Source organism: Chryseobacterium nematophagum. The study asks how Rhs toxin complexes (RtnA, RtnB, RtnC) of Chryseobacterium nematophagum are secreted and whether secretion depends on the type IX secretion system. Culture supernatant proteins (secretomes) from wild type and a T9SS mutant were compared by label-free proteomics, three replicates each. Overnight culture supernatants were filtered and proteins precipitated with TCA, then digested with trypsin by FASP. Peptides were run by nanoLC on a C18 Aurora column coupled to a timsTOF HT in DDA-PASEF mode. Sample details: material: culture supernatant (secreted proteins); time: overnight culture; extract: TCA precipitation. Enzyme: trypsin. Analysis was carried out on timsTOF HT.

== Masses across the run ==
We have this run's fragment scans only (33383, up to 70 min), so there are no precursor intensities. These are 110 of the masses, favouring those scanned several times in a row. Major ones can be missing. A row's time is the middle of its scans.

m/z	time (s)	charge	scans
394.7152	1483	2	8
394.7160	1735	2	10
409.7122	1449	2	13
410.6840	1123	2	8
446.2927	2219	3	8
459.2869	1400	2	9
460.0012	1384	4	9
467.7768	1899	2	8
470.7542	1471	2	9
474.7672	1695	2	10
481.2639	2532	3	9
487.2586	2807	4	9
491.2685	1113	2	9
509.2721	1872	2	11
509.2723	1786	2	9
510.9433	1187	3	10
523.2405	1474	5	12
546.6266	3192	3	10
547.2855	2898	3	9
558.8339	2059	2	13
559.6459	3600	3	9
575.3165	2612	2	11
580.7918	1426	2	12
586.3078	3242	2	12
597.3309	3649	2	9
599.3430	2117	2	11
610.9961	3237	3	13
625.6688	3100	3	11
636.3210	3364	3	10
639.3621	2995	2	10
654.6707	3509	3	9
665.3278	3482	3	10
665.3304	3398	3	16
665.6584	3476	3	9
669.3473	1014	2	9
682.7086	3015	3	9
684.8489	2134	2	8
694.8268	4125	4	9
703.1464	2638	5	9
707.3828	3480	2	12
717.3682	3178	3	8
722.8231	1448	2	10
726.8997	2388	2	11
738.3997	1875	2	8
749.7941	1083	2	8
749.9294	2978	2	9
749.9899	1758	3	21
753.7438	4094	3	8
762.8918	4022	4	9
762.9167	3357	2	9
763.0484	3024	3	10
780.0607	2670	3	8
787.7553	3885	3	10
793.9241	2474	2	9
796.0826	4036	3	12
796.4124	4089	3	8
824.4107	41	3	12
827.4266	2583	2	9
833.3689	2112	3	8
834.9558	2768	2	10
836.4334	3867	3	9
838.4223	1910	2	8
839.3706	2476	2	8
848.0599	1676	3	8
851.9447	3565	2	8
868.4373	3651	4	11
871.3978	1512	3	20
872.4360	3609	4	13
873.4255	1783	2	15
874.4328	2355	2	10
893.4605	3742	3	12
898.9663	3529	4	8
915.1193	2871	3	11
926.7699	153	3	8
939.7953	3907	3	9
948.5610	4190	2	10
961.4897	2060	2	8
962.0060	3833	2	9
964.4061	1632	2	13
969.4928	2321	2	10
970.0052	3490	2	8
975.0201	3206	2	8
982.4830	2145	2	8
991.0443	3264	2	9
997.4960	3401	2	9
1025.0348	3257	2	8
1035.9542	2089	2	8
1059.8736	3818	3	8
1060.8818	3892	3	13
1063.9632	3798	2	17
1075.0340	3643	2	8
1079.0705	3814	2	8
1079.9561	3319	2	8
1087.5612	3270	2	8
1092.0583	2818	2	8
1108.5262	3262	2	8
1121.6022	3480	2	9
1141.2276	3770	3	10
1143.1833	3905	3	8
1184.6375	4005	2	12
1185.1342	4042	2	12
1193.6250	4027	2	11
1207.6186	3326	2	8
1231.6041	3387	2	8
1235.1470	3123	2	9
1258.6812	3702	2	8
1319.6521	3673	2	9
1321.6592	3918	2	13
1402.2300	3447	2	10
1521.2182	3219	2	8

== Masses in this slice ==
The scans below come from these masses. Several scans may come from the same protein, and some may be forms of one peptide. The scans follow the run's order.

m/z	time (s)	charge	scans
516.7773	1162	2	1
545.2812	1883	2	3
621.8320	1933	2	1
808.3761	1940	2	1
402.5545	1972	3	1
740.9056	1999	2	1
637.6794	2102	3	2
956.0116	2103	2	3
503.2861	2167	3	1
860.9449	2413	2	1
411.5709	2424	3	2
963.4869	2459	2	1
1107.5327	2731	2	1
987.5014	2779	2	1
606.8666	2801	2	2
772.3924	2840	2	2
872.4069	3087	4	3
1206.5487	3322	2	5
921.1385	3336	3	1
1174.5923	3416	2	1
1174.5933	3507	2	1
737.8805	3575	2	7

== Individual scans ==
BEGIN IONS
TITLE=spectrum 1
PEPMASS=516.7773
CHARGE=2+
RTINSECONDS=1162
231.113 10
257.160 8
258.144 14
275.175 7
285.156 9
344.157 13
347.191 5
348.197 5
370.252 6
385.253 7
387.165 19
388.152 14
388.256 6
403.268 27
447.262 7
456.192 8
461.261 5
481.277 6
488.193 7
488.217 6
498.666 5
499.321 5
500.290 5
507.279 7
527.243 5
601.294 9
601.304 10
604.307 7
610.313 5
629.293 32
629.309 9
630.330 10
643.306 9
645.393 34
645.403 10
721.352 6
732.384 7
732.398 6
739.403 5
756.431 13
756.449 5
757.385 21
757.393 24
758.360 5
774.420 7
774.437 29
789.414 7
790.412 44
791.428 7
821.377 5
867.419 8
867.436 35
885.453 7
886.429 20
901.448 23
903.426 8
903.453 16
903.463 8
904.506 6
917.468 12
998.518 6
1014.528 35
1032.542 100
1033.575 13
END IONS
Hits:
* [Gln->pyro-Glu]-QFEEIKQK [high]
Assigned peaks:
m/z 231.11: a2+
m/z 257.16: y2-H2O+
m/z 258.14: y2-NH3+
m/z 275.18: y2+
m/z 388.15: b3+
m/z 403.27: y3+
m/z 461.26: y7++
m/z 499.32: y4-NH3+
m/z 645.39: y5+
m/z 756.43: y6-H2O+
m/z 758.36: b6+
m/z 774.44: y6+
m/z 886.43: b7+
m/z 1032.54: parent+

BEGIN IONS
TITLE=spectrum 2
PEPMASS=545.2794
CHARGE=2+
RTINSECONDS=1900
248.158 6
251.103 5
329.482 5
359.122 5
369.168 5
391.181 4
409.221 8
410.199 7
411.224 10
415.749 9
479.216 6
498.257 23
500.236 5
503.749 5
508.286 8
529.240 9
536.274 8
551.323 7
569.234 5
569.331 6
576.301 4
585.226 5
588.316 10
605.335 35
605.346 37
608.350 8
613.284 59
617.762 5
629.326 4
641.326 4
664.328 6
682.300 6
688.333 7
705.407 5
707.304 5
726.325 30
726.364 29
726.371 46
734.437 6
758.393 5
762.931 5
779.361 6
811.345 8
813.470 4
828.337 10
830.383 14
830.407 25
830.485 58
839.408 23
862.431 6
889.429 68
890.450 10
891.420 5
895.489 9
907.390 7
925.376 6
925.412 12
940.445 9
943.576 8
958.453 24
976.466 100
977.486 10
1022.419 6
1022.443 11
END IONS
Hits:
* ISYLDSYTK [high]
Assigned peaks:
m/z 248.16: y2+
m/z 411.22: y3+
m/z 479.22: int. SYLD
m/z 498.26: y4+
m/z 536.27: parent-H2O++
m/z 613.28: y5+
m/z 726.36: y6+
m/z 889.43: y7+
m/z 958.45: y8-H2O+
m/z 976.47: y8+

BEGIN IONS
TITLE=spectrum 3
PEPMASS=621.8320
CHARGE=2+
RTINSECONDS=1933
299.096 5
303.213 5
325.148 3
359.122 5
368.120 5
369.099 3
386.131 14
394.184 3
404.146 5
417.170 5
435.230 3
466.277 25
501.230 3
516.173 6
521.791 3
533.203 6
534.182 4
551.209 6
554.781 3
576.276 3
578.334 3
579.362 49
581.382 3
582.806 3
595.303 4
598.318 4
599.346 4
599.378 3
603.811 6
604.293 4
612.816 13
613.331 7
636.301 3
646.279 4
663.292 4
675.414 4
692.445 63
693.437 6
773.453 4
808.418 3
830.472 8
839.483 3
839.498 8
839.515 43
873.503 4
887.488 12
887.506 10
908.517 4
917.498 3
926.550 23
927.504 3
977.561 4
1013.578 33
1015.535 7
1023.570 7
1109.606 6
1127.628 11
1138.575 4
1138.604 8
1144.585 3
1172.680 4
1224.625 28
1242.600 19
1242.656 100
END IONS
Hits:
* DNSSFILYKR [high]
Assigned peaks:
m/z 299.10: b3-H2O+
m/z 303.21: y2+
m/z 386.13: b4-H2O+
m/z 404.15: b4+
m/z 466.28: y3+
m/z 533.20: b5-H2O+
m/z 534.18: b5-NH3+
m/z 551.21: b5+
m/z 579.36: y4+
m/z 612.82: parent-H2O++
m/z 646.28: b6-H2O+
m/z 675.41: y5-NH3+
m/z 692.45: y5+
m/z 839.52: y6+
m/z 926.55: y7+
m/z 1013.58: y8+
m/z 1109.61: y9-H2O+
m/z 1127.63: y9+
m/z 1242.66: parent+

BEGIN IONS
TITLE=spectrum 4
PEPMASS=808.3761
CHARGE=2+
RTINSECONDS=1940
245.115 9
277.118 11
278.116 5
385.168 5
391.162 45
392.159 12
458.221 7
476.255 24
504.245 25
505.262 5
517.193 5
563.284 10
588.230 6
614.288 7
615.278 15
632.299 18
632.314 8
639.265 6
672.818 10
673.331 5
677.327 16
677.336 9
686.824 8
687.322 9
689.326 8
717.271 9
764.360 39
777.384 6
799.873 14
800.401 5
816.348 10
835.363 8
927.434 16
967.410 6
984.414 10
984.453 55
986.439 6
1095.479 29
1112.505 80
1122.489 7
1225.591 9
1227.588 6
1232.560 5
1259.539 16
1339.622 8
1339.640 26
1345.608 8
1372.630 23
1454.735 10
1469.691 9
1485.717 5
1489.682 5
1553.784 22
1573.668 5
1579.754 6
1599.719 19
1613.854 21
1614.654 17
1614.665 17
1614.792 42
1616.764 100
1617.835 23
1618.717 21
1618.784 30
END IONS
Hits:
* FENIQGYSNGEMVK [high]
Assigned peaks:
m/z 277.12: b2+
m/z 391.16: b3+
m/z 504.25: b4+
m/z 563.28: y5+
m/z 614.29: b5-H2O+
m/z 615.28: b5-NH3+
m/z 632.30: b5+
m/z 677.33: y6+
m/z 689.33: b6+
m/z 764.36: y7+
m/z 799.87: parent-NH3++
m/z 835.36: b7-NH3+
m/z 927.43: y8+
m/z 967.41: y9-NH3+
m/z 984.45: y9+
m/z 1095.48: y10-NH3+
m/z 1112.51: y10+
m/z 1225.59: y11+
m/z 1339.64: y12+

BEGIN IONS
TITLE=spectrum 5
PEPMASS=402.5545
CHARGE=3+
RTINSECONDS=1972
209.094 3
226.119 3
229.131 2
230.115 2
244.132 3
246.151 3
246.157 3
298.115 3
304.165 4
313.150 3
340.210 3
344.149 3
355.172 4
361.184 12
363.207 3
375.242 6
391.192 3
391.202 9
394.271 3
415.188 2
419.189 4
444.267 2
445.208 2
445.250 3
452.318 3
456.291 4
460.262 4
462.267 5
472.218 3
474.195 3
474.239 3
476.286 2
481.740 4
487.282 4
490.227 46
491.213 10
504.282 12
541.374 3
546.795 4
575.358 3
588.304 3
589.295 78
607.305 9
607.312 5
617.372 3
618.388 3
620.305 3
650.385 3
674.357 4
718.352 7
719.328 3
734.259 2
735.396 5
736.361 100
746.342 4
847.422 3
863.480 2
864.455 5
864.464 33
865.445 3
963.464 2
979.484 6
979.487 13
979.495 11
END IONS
Hits: unassigned

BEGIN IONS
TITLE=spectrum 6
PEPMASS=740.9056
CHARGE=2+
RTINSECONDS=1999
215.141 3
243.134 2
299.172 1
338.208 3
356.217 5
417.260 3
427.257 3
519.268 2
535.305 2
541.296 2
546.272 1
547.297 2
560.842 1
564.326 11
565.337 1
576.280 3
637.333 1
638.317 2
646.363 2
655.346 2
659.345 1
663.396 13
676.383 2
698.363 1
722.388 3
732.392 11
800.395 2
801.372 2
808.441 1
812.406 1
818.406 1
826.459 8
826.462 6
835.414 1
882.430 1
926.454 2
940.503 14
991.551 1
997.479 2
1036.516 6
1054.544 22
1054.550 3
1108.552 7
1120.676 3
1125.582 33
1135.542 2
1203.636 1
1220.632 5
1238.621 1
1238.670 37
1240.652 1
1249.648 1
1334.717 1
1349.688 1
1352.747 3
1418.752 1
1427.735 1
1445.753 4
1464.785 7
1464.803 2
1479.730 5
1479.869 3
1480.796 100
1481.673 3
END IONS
Hits:
* EILANNYVFNRK [high]
Assigned peaks:
m/z 215.14: a2+
m/z 243.13: b2+
m/z 299.17: int. LAN
m/z 338.21: b3-H2O+
m/z 356.22: b3+
m/z 417.26: y3+
m/z 427.26: b4+
m/z 519.27: y8-NH3++
m/z 541.30: b5+
m/z 547.30: y4-NH3+
m/z 564.33: y4+
m/z 637.33: b6-H2O+
m/z 638.32: b6-NH3+
m/z 646.36: y5-NH3+
m/z 655.35: b6+
m/z 663.40: y5+
m/z 676.38: y11++
m/z 732.39: parent-NH3++
m/z 800.40: b7-H2O+
m/z 801.37: b7-NH3+
m/z 818.41: b7+
m/z 826.46: y6+
m/z 940.50: y7+
m/z 1054.54: y8+
m/z 1108.55: y9-NH3+
m/z 1125.58: y9+
m/z 1238.67: y10+
m/z 1334.72: y11-NH3+
m/z 1480.80: parent+

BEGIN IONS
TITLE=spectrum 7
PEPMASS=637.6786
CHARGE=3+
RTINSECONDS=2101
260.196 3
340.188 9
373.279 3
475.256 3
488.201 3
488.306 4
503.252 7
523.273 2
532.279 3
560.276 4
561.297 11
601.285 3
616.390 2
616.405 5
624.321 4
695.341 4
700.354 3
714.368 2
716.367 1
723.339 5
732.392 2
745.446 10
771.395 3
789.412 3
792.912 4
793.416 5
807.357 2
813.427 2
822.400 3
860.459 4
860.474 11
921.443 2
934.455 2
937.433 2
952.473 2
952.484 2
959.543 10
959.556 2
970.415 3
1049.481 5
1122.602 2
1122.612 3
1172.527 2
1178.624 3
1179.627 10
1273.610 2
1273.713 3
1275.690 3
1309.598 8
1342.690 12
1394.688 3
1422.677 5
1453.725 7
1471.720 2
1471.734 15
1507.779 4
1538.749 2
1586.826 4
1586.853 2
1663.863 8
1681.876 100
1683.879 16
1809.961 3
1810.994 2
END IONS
Hits:
* TKPLEYGYVDEKDILK [high]
Assigned peaks:
m/z 260.20: y2+
m/z 340.19: int. PLE
m/z 373.28: y3+
m/z 488.20: int. DEKD
m/z 488.31: y4+
m/z 503.25: int. PLEY
m/z 560.28: int. PLEYG
m/z 561.30: y14+++
m/z 616.41: y5+
m/z 723.34: int. PLEYGY
m/z 732.39: b6+
m/z 745.45: y6+
m/z 771.40: b7-H2O+
m/z 789.41: b7+
m/z 792.91: y13++
m/z 793.42: y13++ 13C
m/z 860.47: y7+
m/z 934.46: b8-H2O+
m/z 952.47: b8+
m/z 959.54: y8+
m/z 1122.60: y9+
m/z 1179.63: y10+
m/z 1342.69: y11+
m/z 1453.73: y12-H2O+
m/z 1471.73: y12+
m/z 1538.75: b13+
m/z 1663.86: y14-H2O+
m/z 1681.88: y14+
m/z 1809.96: y15+

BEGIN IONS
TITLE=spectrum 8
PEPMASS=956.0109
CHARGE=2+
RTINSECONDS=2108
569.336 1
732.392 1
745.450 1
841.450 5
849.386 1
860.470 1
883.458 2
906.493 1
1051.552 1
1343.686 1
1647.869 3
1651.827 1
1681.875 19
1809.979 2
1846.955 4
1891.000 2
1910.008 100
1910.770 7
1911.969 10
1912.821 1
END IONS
The same neutral mass as scan 7, in a different charge state and at about the same time. Shared peaks include scan 7's b6+, y6+, y7+, y14+ and y15+.
Hits:
* TKPLEYGYVDEKDILK [fairly high]
Assigned peaks:
m/z 569.34: b5+
m/z 732.39: b6+
m/z 745.45: y6+
m/z 841.45: y14++
m/z 860.47: y7+
m/z 1051.55: b9+
m/z 1651.83: b14+
m/z 1681.88: y14+
m/z 1809.98: y15+

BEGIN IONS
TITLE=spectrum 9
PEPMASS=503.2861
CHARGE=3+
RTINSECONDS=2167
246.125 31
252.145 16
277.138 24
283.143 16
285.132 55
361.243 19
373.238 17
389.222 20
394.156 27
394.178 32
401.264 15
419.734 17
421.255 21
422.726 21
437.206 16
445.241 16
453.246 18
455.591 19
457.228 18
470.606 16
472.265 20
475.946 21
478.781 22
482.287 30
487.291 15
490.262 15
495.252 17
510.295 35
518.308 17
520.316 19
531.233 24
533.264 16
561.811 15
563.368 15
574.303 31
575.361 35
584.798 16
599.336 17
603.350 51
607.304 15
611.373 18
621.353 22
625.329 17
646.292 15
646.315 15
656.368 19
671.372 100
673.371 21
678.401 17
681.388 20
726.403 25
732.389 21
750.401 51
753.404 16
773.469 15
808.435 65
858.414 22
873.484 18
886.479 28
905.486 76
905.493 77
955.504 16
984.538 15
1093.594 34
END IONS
Hits:
* M[Oxidation]KTILPHFYTLK [high]
Assigned peaks:
m/z 361.24: y3+
m/z 453.25: y7++
m/z 472.27: b4-H2O+
m/z 490.26: b4+
m/z 574.30: b9++
m/z 575.36: a5+
m/z 603.35: b5+
m/z 671.37: y5+
m/z 773.47: b7-CH4SO+
m/z 808.44: y6+
m/z 905.49: y7+
m/z 984.54: b8+

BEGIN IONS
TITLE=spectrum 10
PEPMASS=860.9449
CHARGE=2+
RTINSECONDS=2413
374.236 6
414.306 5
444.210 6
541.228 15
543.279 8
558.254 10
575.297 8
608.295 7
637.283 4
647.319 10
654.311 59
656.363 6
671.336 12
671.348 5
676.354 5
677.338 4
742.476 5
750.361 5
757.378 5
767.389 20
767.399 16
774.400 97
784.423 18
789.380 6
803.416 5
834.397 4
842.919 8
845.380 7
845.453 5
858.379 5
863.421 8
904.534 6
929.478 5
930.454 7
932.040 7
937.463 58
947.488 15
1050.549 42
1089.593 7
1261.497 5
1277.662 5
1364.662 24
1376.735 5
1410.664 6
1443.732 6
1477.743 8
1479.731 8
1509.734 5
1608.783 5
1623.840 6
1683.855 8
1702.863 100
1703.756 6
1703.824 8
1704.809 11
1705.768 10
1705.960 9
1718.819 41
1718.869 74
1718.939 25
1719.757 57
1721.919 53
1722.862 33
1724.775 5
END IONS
Hits:
* QISDNLLYPTSDNIK [high]
Assigned peaks:
m/z 374.24: y3+
m/z 444.21: b4+
m/z 541.23: b5-NH3+
m/z 558.25: b5+
m/z 654.31: b6-NH3+
m/z 671.34: b6+
m/z 677.34: y6+
m/z 757.38: y7-NH3+
m/z 767.39: b7-NH3+
m/z 774.40: y7+
m/z 784.42: b7+
m/z 929.48: b8-H2O+
m/z 930.45: b8-NH3+
m/z 937.46: y8+
m/z 947.49: b8+
m/z 1050.55: y9+
m/z 1277.66: y11+
m/z 1479.73: y13+

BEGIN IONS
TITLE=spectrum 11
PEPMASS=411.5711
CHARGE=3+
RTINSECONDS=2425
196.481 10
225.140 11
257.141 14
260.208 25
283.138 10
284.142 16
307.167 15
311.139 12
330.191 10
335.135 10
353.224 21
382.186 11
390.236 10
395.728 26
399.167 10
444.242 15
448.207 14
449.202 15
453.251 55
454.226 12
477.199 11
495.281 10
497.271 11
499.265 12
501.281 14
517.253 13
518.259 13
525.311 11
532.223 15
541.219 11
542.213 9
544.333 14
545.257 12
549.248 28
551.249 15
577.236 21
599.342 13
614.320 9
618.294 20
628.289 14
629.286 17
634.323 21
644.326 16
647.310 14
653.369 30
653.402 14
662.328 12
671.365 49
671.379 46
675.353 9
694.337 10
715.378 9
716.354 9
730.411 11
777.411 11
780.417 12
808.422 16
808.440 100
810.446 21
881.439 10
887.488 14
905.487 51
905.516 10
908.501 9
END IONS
Compared with scan 9, this peptide measures about 275.14 Da lighter. Recurring here: scan 9's y5+, y6+, y7+ and y7++.
Hits:
* TILPHFYTLK [fairly high]
Assigned peaks:
m/z 382.19: int. PHF
m/z 444.24: y7-H2O++
m/z 453.25: y7++
m/z 501.28: y8-NH3++
m/z 544.33: b5-H2O+
m/z 549.25: int. HFYT
m/z 653.37: y5-H2O+
m/z 671.38: y5+
m/z 808.44: y6+
m/z 887.49: y7-H2O+
m/z 905.49: y7+

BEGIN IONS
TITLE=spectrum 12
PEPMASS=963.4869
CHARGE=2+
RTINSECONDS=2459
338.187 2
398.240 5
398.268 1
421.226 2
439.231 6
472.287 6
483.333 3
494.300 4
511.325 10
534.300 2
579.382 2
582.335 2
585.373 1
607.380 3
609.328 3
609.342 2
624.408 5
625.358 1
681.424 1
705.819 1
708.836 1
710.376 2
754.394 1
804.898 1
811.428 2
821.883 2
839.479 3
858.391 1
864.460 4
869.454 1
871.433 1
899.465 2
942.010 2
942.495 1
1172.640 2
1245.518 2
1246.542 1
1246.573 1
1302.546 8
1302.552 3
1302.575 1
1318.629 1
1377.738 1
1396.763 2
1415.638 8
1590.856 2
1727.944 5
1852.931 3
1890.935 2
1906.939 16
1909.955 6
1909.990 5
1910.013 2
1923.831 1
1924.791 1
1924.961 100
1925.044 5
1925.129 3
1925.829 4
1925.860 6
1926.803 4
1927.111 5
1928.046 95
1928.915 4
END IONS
Hits:
* GLINIIGGC[Carbamidomethyl]C[Carbamidomethyl]GTTPDHIK [fairly high]
Assigned peaks:
m/z 398.24: b4+
m/z 494.30: b5-NH3+
m/z 511.33: b5+
m/z 607.38: b6-NH3+
m/z 609.34: y5+
m/z 624.41: b6+
m/z 681.42: b7+
m/z 710.38: y6+
m/z 811.43: y7+
m/z 821.88: y15++
m/z 1245.52: y11+
m/z 1302.55: y12+
m/z 1415.64: y13+

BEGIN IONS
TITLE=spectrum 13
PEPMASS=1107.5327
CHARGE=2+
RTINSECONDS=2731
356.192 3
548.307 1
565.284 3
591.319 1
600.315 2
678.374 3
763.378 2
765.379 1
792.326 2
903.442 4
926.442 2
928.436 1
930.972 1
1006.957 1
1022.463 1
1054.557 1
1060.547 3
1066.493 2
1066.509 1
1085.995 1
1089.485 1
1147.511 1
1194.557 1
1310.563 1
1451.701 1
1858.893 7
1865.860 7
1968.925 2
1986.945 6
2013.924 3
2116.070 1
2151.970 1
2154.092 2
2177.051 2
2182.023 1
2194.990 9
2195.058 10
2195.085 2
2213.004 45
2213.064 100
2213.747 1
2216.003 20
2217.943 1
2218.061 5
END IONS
Hits:
* INQPFYYNNPDGLLSTETK [fairly high]
Assigned peaks:
m/z 356.19: b3+
m/z 565.28: y5+
m/z 600.32: b5+
m/z 678.37: y6+
m/z 763.38: b6+
m/z 926.44: b7+
m/z 1022.46: b8-H2O+
m/z 1060.55: y10+
m/z 1451.70: y13+
m/z 1858.89: y16+
m/z 1968.93: y17-H2O+
m/z 1986.95: y17+
Probable co-eluting peptide: AEFPESMLNQYPEESINSK (2+, m/z 1107.01): y5+ 548.31, b7+ 792.33, y8+ 903.44, y9+ 1066.51, b10+ 1147.51, y10+ 1194.56, y16+ 1865.86

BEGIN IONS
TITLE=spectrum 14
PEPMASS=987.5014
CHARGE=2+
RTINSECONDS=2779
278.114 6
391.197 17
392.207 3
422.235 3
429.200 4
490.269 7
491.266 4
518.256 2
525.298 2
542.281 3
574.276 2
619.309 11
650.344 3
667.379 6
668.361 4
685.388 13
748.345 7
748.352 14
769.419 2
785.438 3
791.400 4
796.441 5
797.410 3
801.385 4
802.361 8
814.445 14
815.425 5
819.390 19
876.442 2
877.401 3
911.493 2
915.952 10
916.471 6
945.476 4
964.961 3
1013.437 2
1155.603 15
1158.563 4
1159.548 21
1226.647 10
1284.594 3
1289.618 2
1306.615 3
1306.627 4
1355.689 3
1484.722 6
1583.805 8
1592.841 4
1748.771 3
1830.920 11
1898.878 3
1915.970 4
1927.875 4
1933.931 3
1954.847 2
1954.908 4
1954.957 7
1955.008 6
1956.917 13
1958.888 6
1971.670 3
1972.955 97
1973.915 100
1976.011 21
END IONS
Hits:
* NYIVQ[Deamidated]EAPIMEPELQAK [high]
Assigned peaks:
m/z 278.11: b2+
m/z 391.20: b3+
m/z 429.20: int. VQ[Deamidated]EA
m/z 490.27: b4+
m/z 619.31: b5+
m/z 667.38: y6-H2O+
m/z 668.36: y6-NH3+
m/z 685.39: y6+
m/z 748.35: b6+
m/z 791.40: a7+
m/z 797.41: y7-NH3+
m/z 801.39: b7-H2O+
m/z 802.36: b7-NH3+
m/z 819.39: b7+
m/z 945.48: y8+
m/z 1155.60: y10+
m/z 1226.65: y11+
m/z 1289.62: b11+
m/z 1355.69: y12+
m/z 1484.72: y13+
m/z 1583.81: y14+

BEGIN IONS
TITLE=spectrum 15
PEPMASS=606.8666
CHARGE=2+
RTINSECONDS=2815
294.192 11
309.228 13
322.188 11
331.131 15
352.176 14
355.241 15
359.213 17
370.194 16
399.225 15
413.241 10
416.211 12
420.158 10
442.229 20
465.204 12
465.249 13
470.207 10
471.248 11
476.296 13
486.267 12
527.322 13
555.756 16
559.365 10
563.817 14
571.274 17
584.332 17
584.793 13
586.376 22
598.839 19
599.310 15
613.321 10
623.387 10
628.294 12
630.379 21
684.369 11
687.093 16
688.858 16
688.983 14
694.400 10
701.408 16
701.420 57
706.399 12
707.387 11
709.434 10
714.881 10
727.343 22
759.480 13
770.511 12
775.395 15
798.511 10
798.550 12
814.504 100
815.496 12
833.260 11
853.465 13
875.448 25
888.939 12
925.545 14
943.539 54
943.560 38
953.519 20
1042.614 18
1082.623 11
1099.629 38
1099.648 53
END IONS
Hits:
* IGVELAEQIIK [high]
Assigned peaks:
m/z 399.23: b4+
m/z 413.24: int. VELA
m/z 442.23: int. LAEQ
m/z 630.38: y5+
m/z 701.42: y6+
m/z 814.50: y7+
m/z 925.55: y8-H2O+
m/z 943.54: y8+
m/z 953.52: b9+
m/z 1042.61: y9+
m/z 1082.62: y10-NH3+
m/z 1099.63: y10+

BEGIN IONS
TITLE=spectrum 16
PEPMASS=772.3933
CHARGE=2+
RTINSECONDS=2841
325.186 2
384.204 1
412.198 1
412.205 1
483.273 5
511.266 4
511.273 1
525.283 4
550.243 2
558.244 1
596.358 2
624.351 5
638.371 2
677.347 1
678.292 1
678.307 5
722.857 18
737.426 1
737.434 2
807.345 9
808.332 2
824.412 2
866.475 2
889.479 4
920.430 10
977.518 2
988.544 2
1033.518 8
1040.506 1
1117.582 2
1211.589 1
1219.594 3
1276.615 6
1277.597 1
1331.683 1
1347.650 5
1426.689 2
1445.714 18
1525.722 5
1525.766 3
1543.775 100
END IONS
Hits:
* VPAGWLIEQC[Carbamidomethyl]GWK [high]
Assigned peaks:
m/z 325.19: b4+
m/z 412.20: int. PAGW
m/z 483.27: a5+
m/z 511.27: b5+
m/z 525.28: int. PAGWL
m/z 550.24: y4+
m/z 596.36: a6+
m/z 624.35: b6+
m/z 638.37: int. PAGWLI
m/z 678.31: y5+
m/z 722.86: y12++
m/z 737.43: b7+
m/z 807.35: y6+
m/z 866.48: b8+
m/z 920.43: y7+
m/z 977.52: b9-NH3+
m/z 1033.52: y8+
m/z 1211.59: b11+
m/z 1219.59: y9+
m/z 1276.62: y10+
m/z 1347.65: y11+
m/z 1426.69: y12-H2O+
m/z 1543.78: parent+

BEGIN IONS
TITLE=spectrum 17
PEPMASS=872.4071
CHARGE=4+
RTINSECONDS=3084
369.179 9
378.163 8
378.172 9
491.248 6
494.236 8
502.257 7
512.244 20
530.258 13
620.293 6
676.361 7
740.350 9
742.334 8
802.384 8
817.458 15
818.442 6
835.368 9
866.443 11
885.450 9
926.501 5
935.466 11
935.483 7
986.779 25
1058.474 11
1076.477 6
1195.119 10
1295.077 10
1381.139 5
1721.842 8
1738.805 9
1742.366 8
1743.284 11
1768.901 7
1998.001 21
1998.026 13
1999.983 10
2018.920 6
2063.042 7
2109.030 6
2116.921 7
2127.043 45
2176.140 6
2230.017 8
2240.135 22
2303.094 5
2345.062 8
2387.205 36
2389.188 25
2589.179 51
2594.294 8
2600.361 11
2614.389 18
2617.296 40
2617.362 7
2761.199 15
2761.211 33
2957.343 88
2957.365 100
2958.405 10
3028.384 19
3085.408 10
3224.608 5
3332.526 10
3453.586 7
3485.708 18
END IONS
Hits:
* GVTGSGAPVGDPFDIDYVAHEMGHQFGANHTFR [fairly high]
Assigned peaks:
m/z 369.18: int. PVGD
m/z 512.24: b7-H2O+
m/z 530.26: b7+
m/z 802.38: y7+
m/z 1295.08: y22++
m/z 1381.14: y24++
m/z 2116.92: y18+
m/z 2230.02: y19+
m/z 2345.06: y20+
m/z 2589.18: y22+
m/z 2761.21: y24+
m/z 2957.34: y26+
m/z 3028.38: y27+
m/z 3085.41: y28+
Probable co-eluting peptide: TEFLEQTM[Oxidation]AEDFKLTPFNQLAK (3+, m/z 873.10): b3+ 378.16, b4+ 491.25, b5+ 620.29, y7+ 817.46, y15+ 1768.90, y17+ 1998.00, y18+ 2127.04, y19+ 2240.14, y20+ 2387.21

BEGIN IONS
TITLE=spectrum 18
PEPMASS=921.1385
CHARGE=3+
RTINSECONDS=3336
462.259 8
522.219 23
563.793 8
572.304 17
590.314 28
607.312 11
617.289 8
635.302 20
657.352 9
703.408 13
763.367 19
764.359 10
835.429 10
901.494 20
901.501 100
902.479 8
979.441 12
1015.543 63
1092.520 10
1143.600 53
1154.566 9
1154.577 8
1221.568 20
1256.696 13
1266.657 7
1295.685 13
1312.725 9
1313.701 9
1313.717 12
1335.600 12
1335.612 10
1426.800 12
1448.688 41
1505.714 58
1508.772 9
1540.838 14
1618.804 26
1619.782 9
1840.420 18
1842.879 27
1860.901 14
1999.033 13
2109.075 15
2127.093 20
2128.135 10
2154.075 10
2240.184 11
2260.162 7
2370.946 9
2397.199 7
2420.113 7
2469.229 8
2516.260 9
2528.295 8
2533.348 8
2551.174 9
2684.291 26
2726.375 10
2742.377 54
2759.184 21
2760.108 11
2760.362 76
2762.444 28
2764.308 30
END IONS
Hits:
* TEYGAIQSELENLGIQNPTIQEVSK [high]
Assigned peaks:
m/z 462.26: y4+
m/z 522.22: b5+
m/z 563.79: y10-NH3++
m/z 572.30: y10++
m/z 590.31: y5+
m/z 607.31: a6+
m/z 617.29: b6-H2O+
m/z 635.30: b6+
m/z 657.35: y12++
m/z 703.41: y6+
m/z 763.37: b7+
m/z 901.50: y8+
m/z 979.44: b9+
m/z 1015.54: y9+
m/z 1092.52: b10+
m/z 1143.60: y10+
m/z 1221.57: b11+
m/z 1256.70: y11+
m/z 1295.69: y12-H2O+
m/z 1313.70: y12+
m/z 1335.61: b12+
m/z 1426.80: y13+
m/z 1448.69: b13+
m/z 1505.71: b14+
m/z 1540.84: y14+
m/z 1618.80: b15+
m/z 1842.88: b17-H2O+
m/z 1860.90: b17+
m/z 1999.03: y18+
m/z 2109.08: y19-H2O+
m/z 2127.09: y19+
m/z 2154.08: b20-H2O+
m/z 2240.18: y20+

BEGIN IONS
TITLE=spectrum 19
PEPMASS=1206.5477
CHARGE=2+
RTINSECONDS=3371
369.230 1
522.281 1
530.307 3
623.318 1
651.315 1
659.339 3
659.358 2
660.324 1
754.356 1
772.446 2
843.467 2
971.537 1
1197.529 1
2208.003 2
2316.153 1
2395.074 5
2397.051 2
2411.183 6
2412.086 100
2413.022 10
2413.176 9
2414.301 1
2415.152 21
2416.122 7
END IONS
Hits: unknown

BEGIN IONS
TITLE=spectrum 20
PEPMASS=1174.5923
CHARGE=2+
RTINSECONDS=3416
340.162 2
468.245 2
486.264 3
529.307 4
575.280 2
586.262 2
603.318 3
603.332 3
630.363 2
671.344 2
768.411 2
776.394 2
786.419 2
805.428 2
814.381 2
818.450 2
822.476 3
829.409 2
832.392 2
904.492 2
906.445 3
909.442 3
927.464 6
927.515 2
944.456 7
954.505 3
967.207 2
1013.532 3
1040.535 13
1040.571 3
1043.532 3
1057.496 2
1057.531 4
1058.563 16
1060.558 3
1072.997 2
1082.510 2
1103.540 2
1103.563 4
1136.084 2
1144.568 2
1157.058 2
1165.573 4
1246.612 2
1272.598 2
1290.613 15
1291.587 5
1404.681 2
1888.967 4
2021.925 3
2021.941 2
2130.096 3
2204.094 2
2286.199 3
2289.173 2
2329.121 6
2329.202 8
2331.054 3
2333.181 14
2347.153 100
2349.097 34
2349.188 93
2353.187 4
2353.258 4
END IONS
Hits:
* MSSILANDLIPTWEM[Oxidation]TPSVAR [fairly high]
Assigned peaks:
m/z 529.31: y5+
m/z 603.32: b6+
m/z 630.36: y6+
m/z 814.38: b8-H2O+
m/z 832.39: b8+
m/z 906.45: y8+
m/z 927.46: b9-H2O+
m/z 1013.53: y18-NH3++
m/z 1040.54: b10-H2O+
m/z 1058.56: b10+
m/z 1165.57: parent-H2O++
m/z 1272.60: y11-H2O+
m/z 1290.61: y11+
m/z 2130.10: y19+

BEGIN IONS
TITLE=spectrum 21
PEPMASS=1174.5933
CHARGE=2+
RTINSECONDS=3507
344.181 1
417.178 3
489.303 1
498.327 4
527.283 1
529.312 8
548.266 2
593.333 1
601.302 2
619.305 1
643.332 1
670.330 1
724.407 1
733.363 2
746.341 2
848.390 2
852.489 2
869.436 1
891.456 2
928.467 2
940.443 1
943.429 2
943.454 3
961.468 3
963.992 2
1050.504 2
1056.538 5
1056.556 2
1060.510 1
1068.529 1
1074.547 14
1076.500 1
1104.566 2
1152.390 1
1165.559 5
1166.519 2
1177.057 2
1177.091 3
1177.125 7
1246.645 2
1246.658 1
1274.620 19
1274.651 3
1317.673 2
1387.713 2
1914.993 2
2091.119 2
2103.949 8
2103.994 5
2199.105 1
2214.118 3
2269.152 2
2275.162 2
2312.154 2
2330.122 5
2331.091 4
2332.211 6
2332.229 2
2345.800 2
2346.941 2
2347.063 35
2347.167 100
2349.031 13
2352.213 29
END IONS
Hits:
* M[Oxidation]SSILANDLIPTWEMTPSVAR [fairly high]
Assigned peaks:
m/z 417.18: b4-H2O+
m/z 529.31: y5+
m/z 548.27: b5+
m/z 601.30: b6-H2O+
m/z 619.31: b6+
m/z 733.36: b7+
m/z 848.39: b8+
m/z 943.45: b9-H2O+
m/z 961.47: b9+
m/z 1056.54: b10-H2O+
m/z 1074.55: b10+
m/z 1076.50: y9+
m/z 1165.56: parent-H2O++
m/z 1274.62: y11+
m/z 1387.71: y12+

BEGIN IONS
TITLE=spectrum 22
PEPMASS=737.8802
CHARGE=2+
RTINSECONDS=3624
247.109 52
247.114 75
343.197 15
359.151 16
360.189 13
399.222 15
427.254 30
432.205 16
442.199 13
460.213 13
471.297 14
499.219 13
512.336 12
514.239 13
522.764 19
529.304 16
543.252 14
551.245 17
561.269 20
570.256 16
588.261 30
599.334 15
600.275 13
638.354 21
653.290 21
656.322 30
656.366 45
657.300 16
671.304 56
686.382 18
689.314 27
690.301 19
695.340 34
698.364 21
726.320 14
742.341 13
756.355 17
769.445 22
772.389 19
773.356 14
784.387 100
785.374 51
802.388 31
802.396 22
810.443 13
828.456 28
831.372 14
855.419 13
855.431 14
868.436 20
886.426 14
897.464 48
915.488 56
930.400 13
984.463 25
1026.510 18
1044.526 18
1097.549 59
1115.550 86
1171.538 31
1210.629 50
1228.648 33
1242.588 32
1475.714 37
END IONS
Hits: unassigned

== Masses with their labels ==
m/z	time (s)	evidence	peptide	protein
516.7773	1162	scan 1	[Gln->pyro-Glu]-QFEEIKQK	murB
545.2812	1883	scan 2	ISYLDSYTK	T9SS C-terminal target domain-containing protein (A0A3M7L8S5)
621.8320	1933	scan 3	DNSSFILYKR	T9SS C-terminal target domain-containing protein (A0A3M7L8S5)
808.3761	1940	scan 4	FENIQGYSNGEMVK	murB
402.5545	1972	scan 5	unknown	-
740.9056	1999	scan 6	EILANNYVFNRK	gldN
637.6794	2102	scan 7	TKPLEYGYVDEKDILK	gldN
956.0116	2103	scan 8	TKPLEYGYVDEKDILK	gldN
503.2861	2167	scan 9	M[Oxidation]KTILPHFYTLK	3-hydroxyacyl-ACP dehydratase (A0A3M7LEU7)
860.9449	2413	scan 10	QISDNLLYPTSDNIK	Uncharacterized protein (A0A3M7LFU8)
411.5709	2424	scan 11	TILPHFYTLK	3-hydroxyacyl-ACP dehydratase (A0A3M7LEU7)
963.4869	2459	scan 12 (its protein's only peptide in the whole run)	GLINIIGGC[Carbamidomethyl]C[Carbamidomethyl]GTTPDHIK	Methionine synthase (A0A3M7LGD3) (rests on one peptide)
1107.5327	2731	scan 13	INQPFYYNNPDGLLSTETK	gldN
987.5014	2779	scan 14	NYIVQ[Deamidated]EAPIMEPELQAK	T9SS C-terminal target domain-containing protein (A0A3M7L8S5)
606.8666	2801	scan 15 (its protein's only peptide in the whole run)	IGVELAEQIIK	3-phosphoglycerate dehydrogenase (A0A3M7TH80) (rests on one peptide)
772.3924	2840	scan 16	VPAGWLIEQC[Carbamidomethyl]GWK	murB
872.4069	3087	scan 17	GVTGSGAPVGDPFDIDYVAHEMGHQFGANHTFR	T9SS C-terminal target domain-containing protein (A0A3M7L8S5)
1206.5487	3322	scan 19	unknown	-
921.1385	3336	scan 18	TEYGAIQSELENLGIQNPTIQEVSK	murB
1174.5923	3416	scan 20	MSSILANDLIPTWEM[Oxidation]TPSVAR	T9SS C-terminal target domain-containing protein (A0A3M7L8S5)
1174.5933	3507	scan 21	M[Oxidation]SSILANDLIPTWEMTPSVAR	T9SS C-terminal target domain-containing protein (A0A3M7L8S5)
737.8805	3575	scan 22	unknown	-

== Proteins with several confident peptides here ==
- Scans 1, 4, 16 and 18: 4 peptides of UDP-N-acetylenolpyruvoylglucosamine reductase (murB, A0A3M7LA59). These scans cover residues 192-216 and 248-282 of its 337 residues.
- Scans 2, 3, 14, 17, 20 and 21: 5 peptides of T9SS C-terminal target domain-containing protein (D1632_16740, A0A3M7L8S5). These scans cover residues 87-103, 142-160, 317-349 and 495-515 of its 732 residues.
- Scans 6, 7, 8 and 13: 3 peptides of Gliding motility protein GldN (gldN, A0A3M7LAE5). These scans cover residues 50-65, 79-97 and 236-247 of its 312 residues.
- Scans 9 and 11: 2 peptides of 3-hydroxyacyl-ACP dehydratase (D1632_00775, A0A3M7LEU7). These scans cover residues 1-12 of its 123 residues.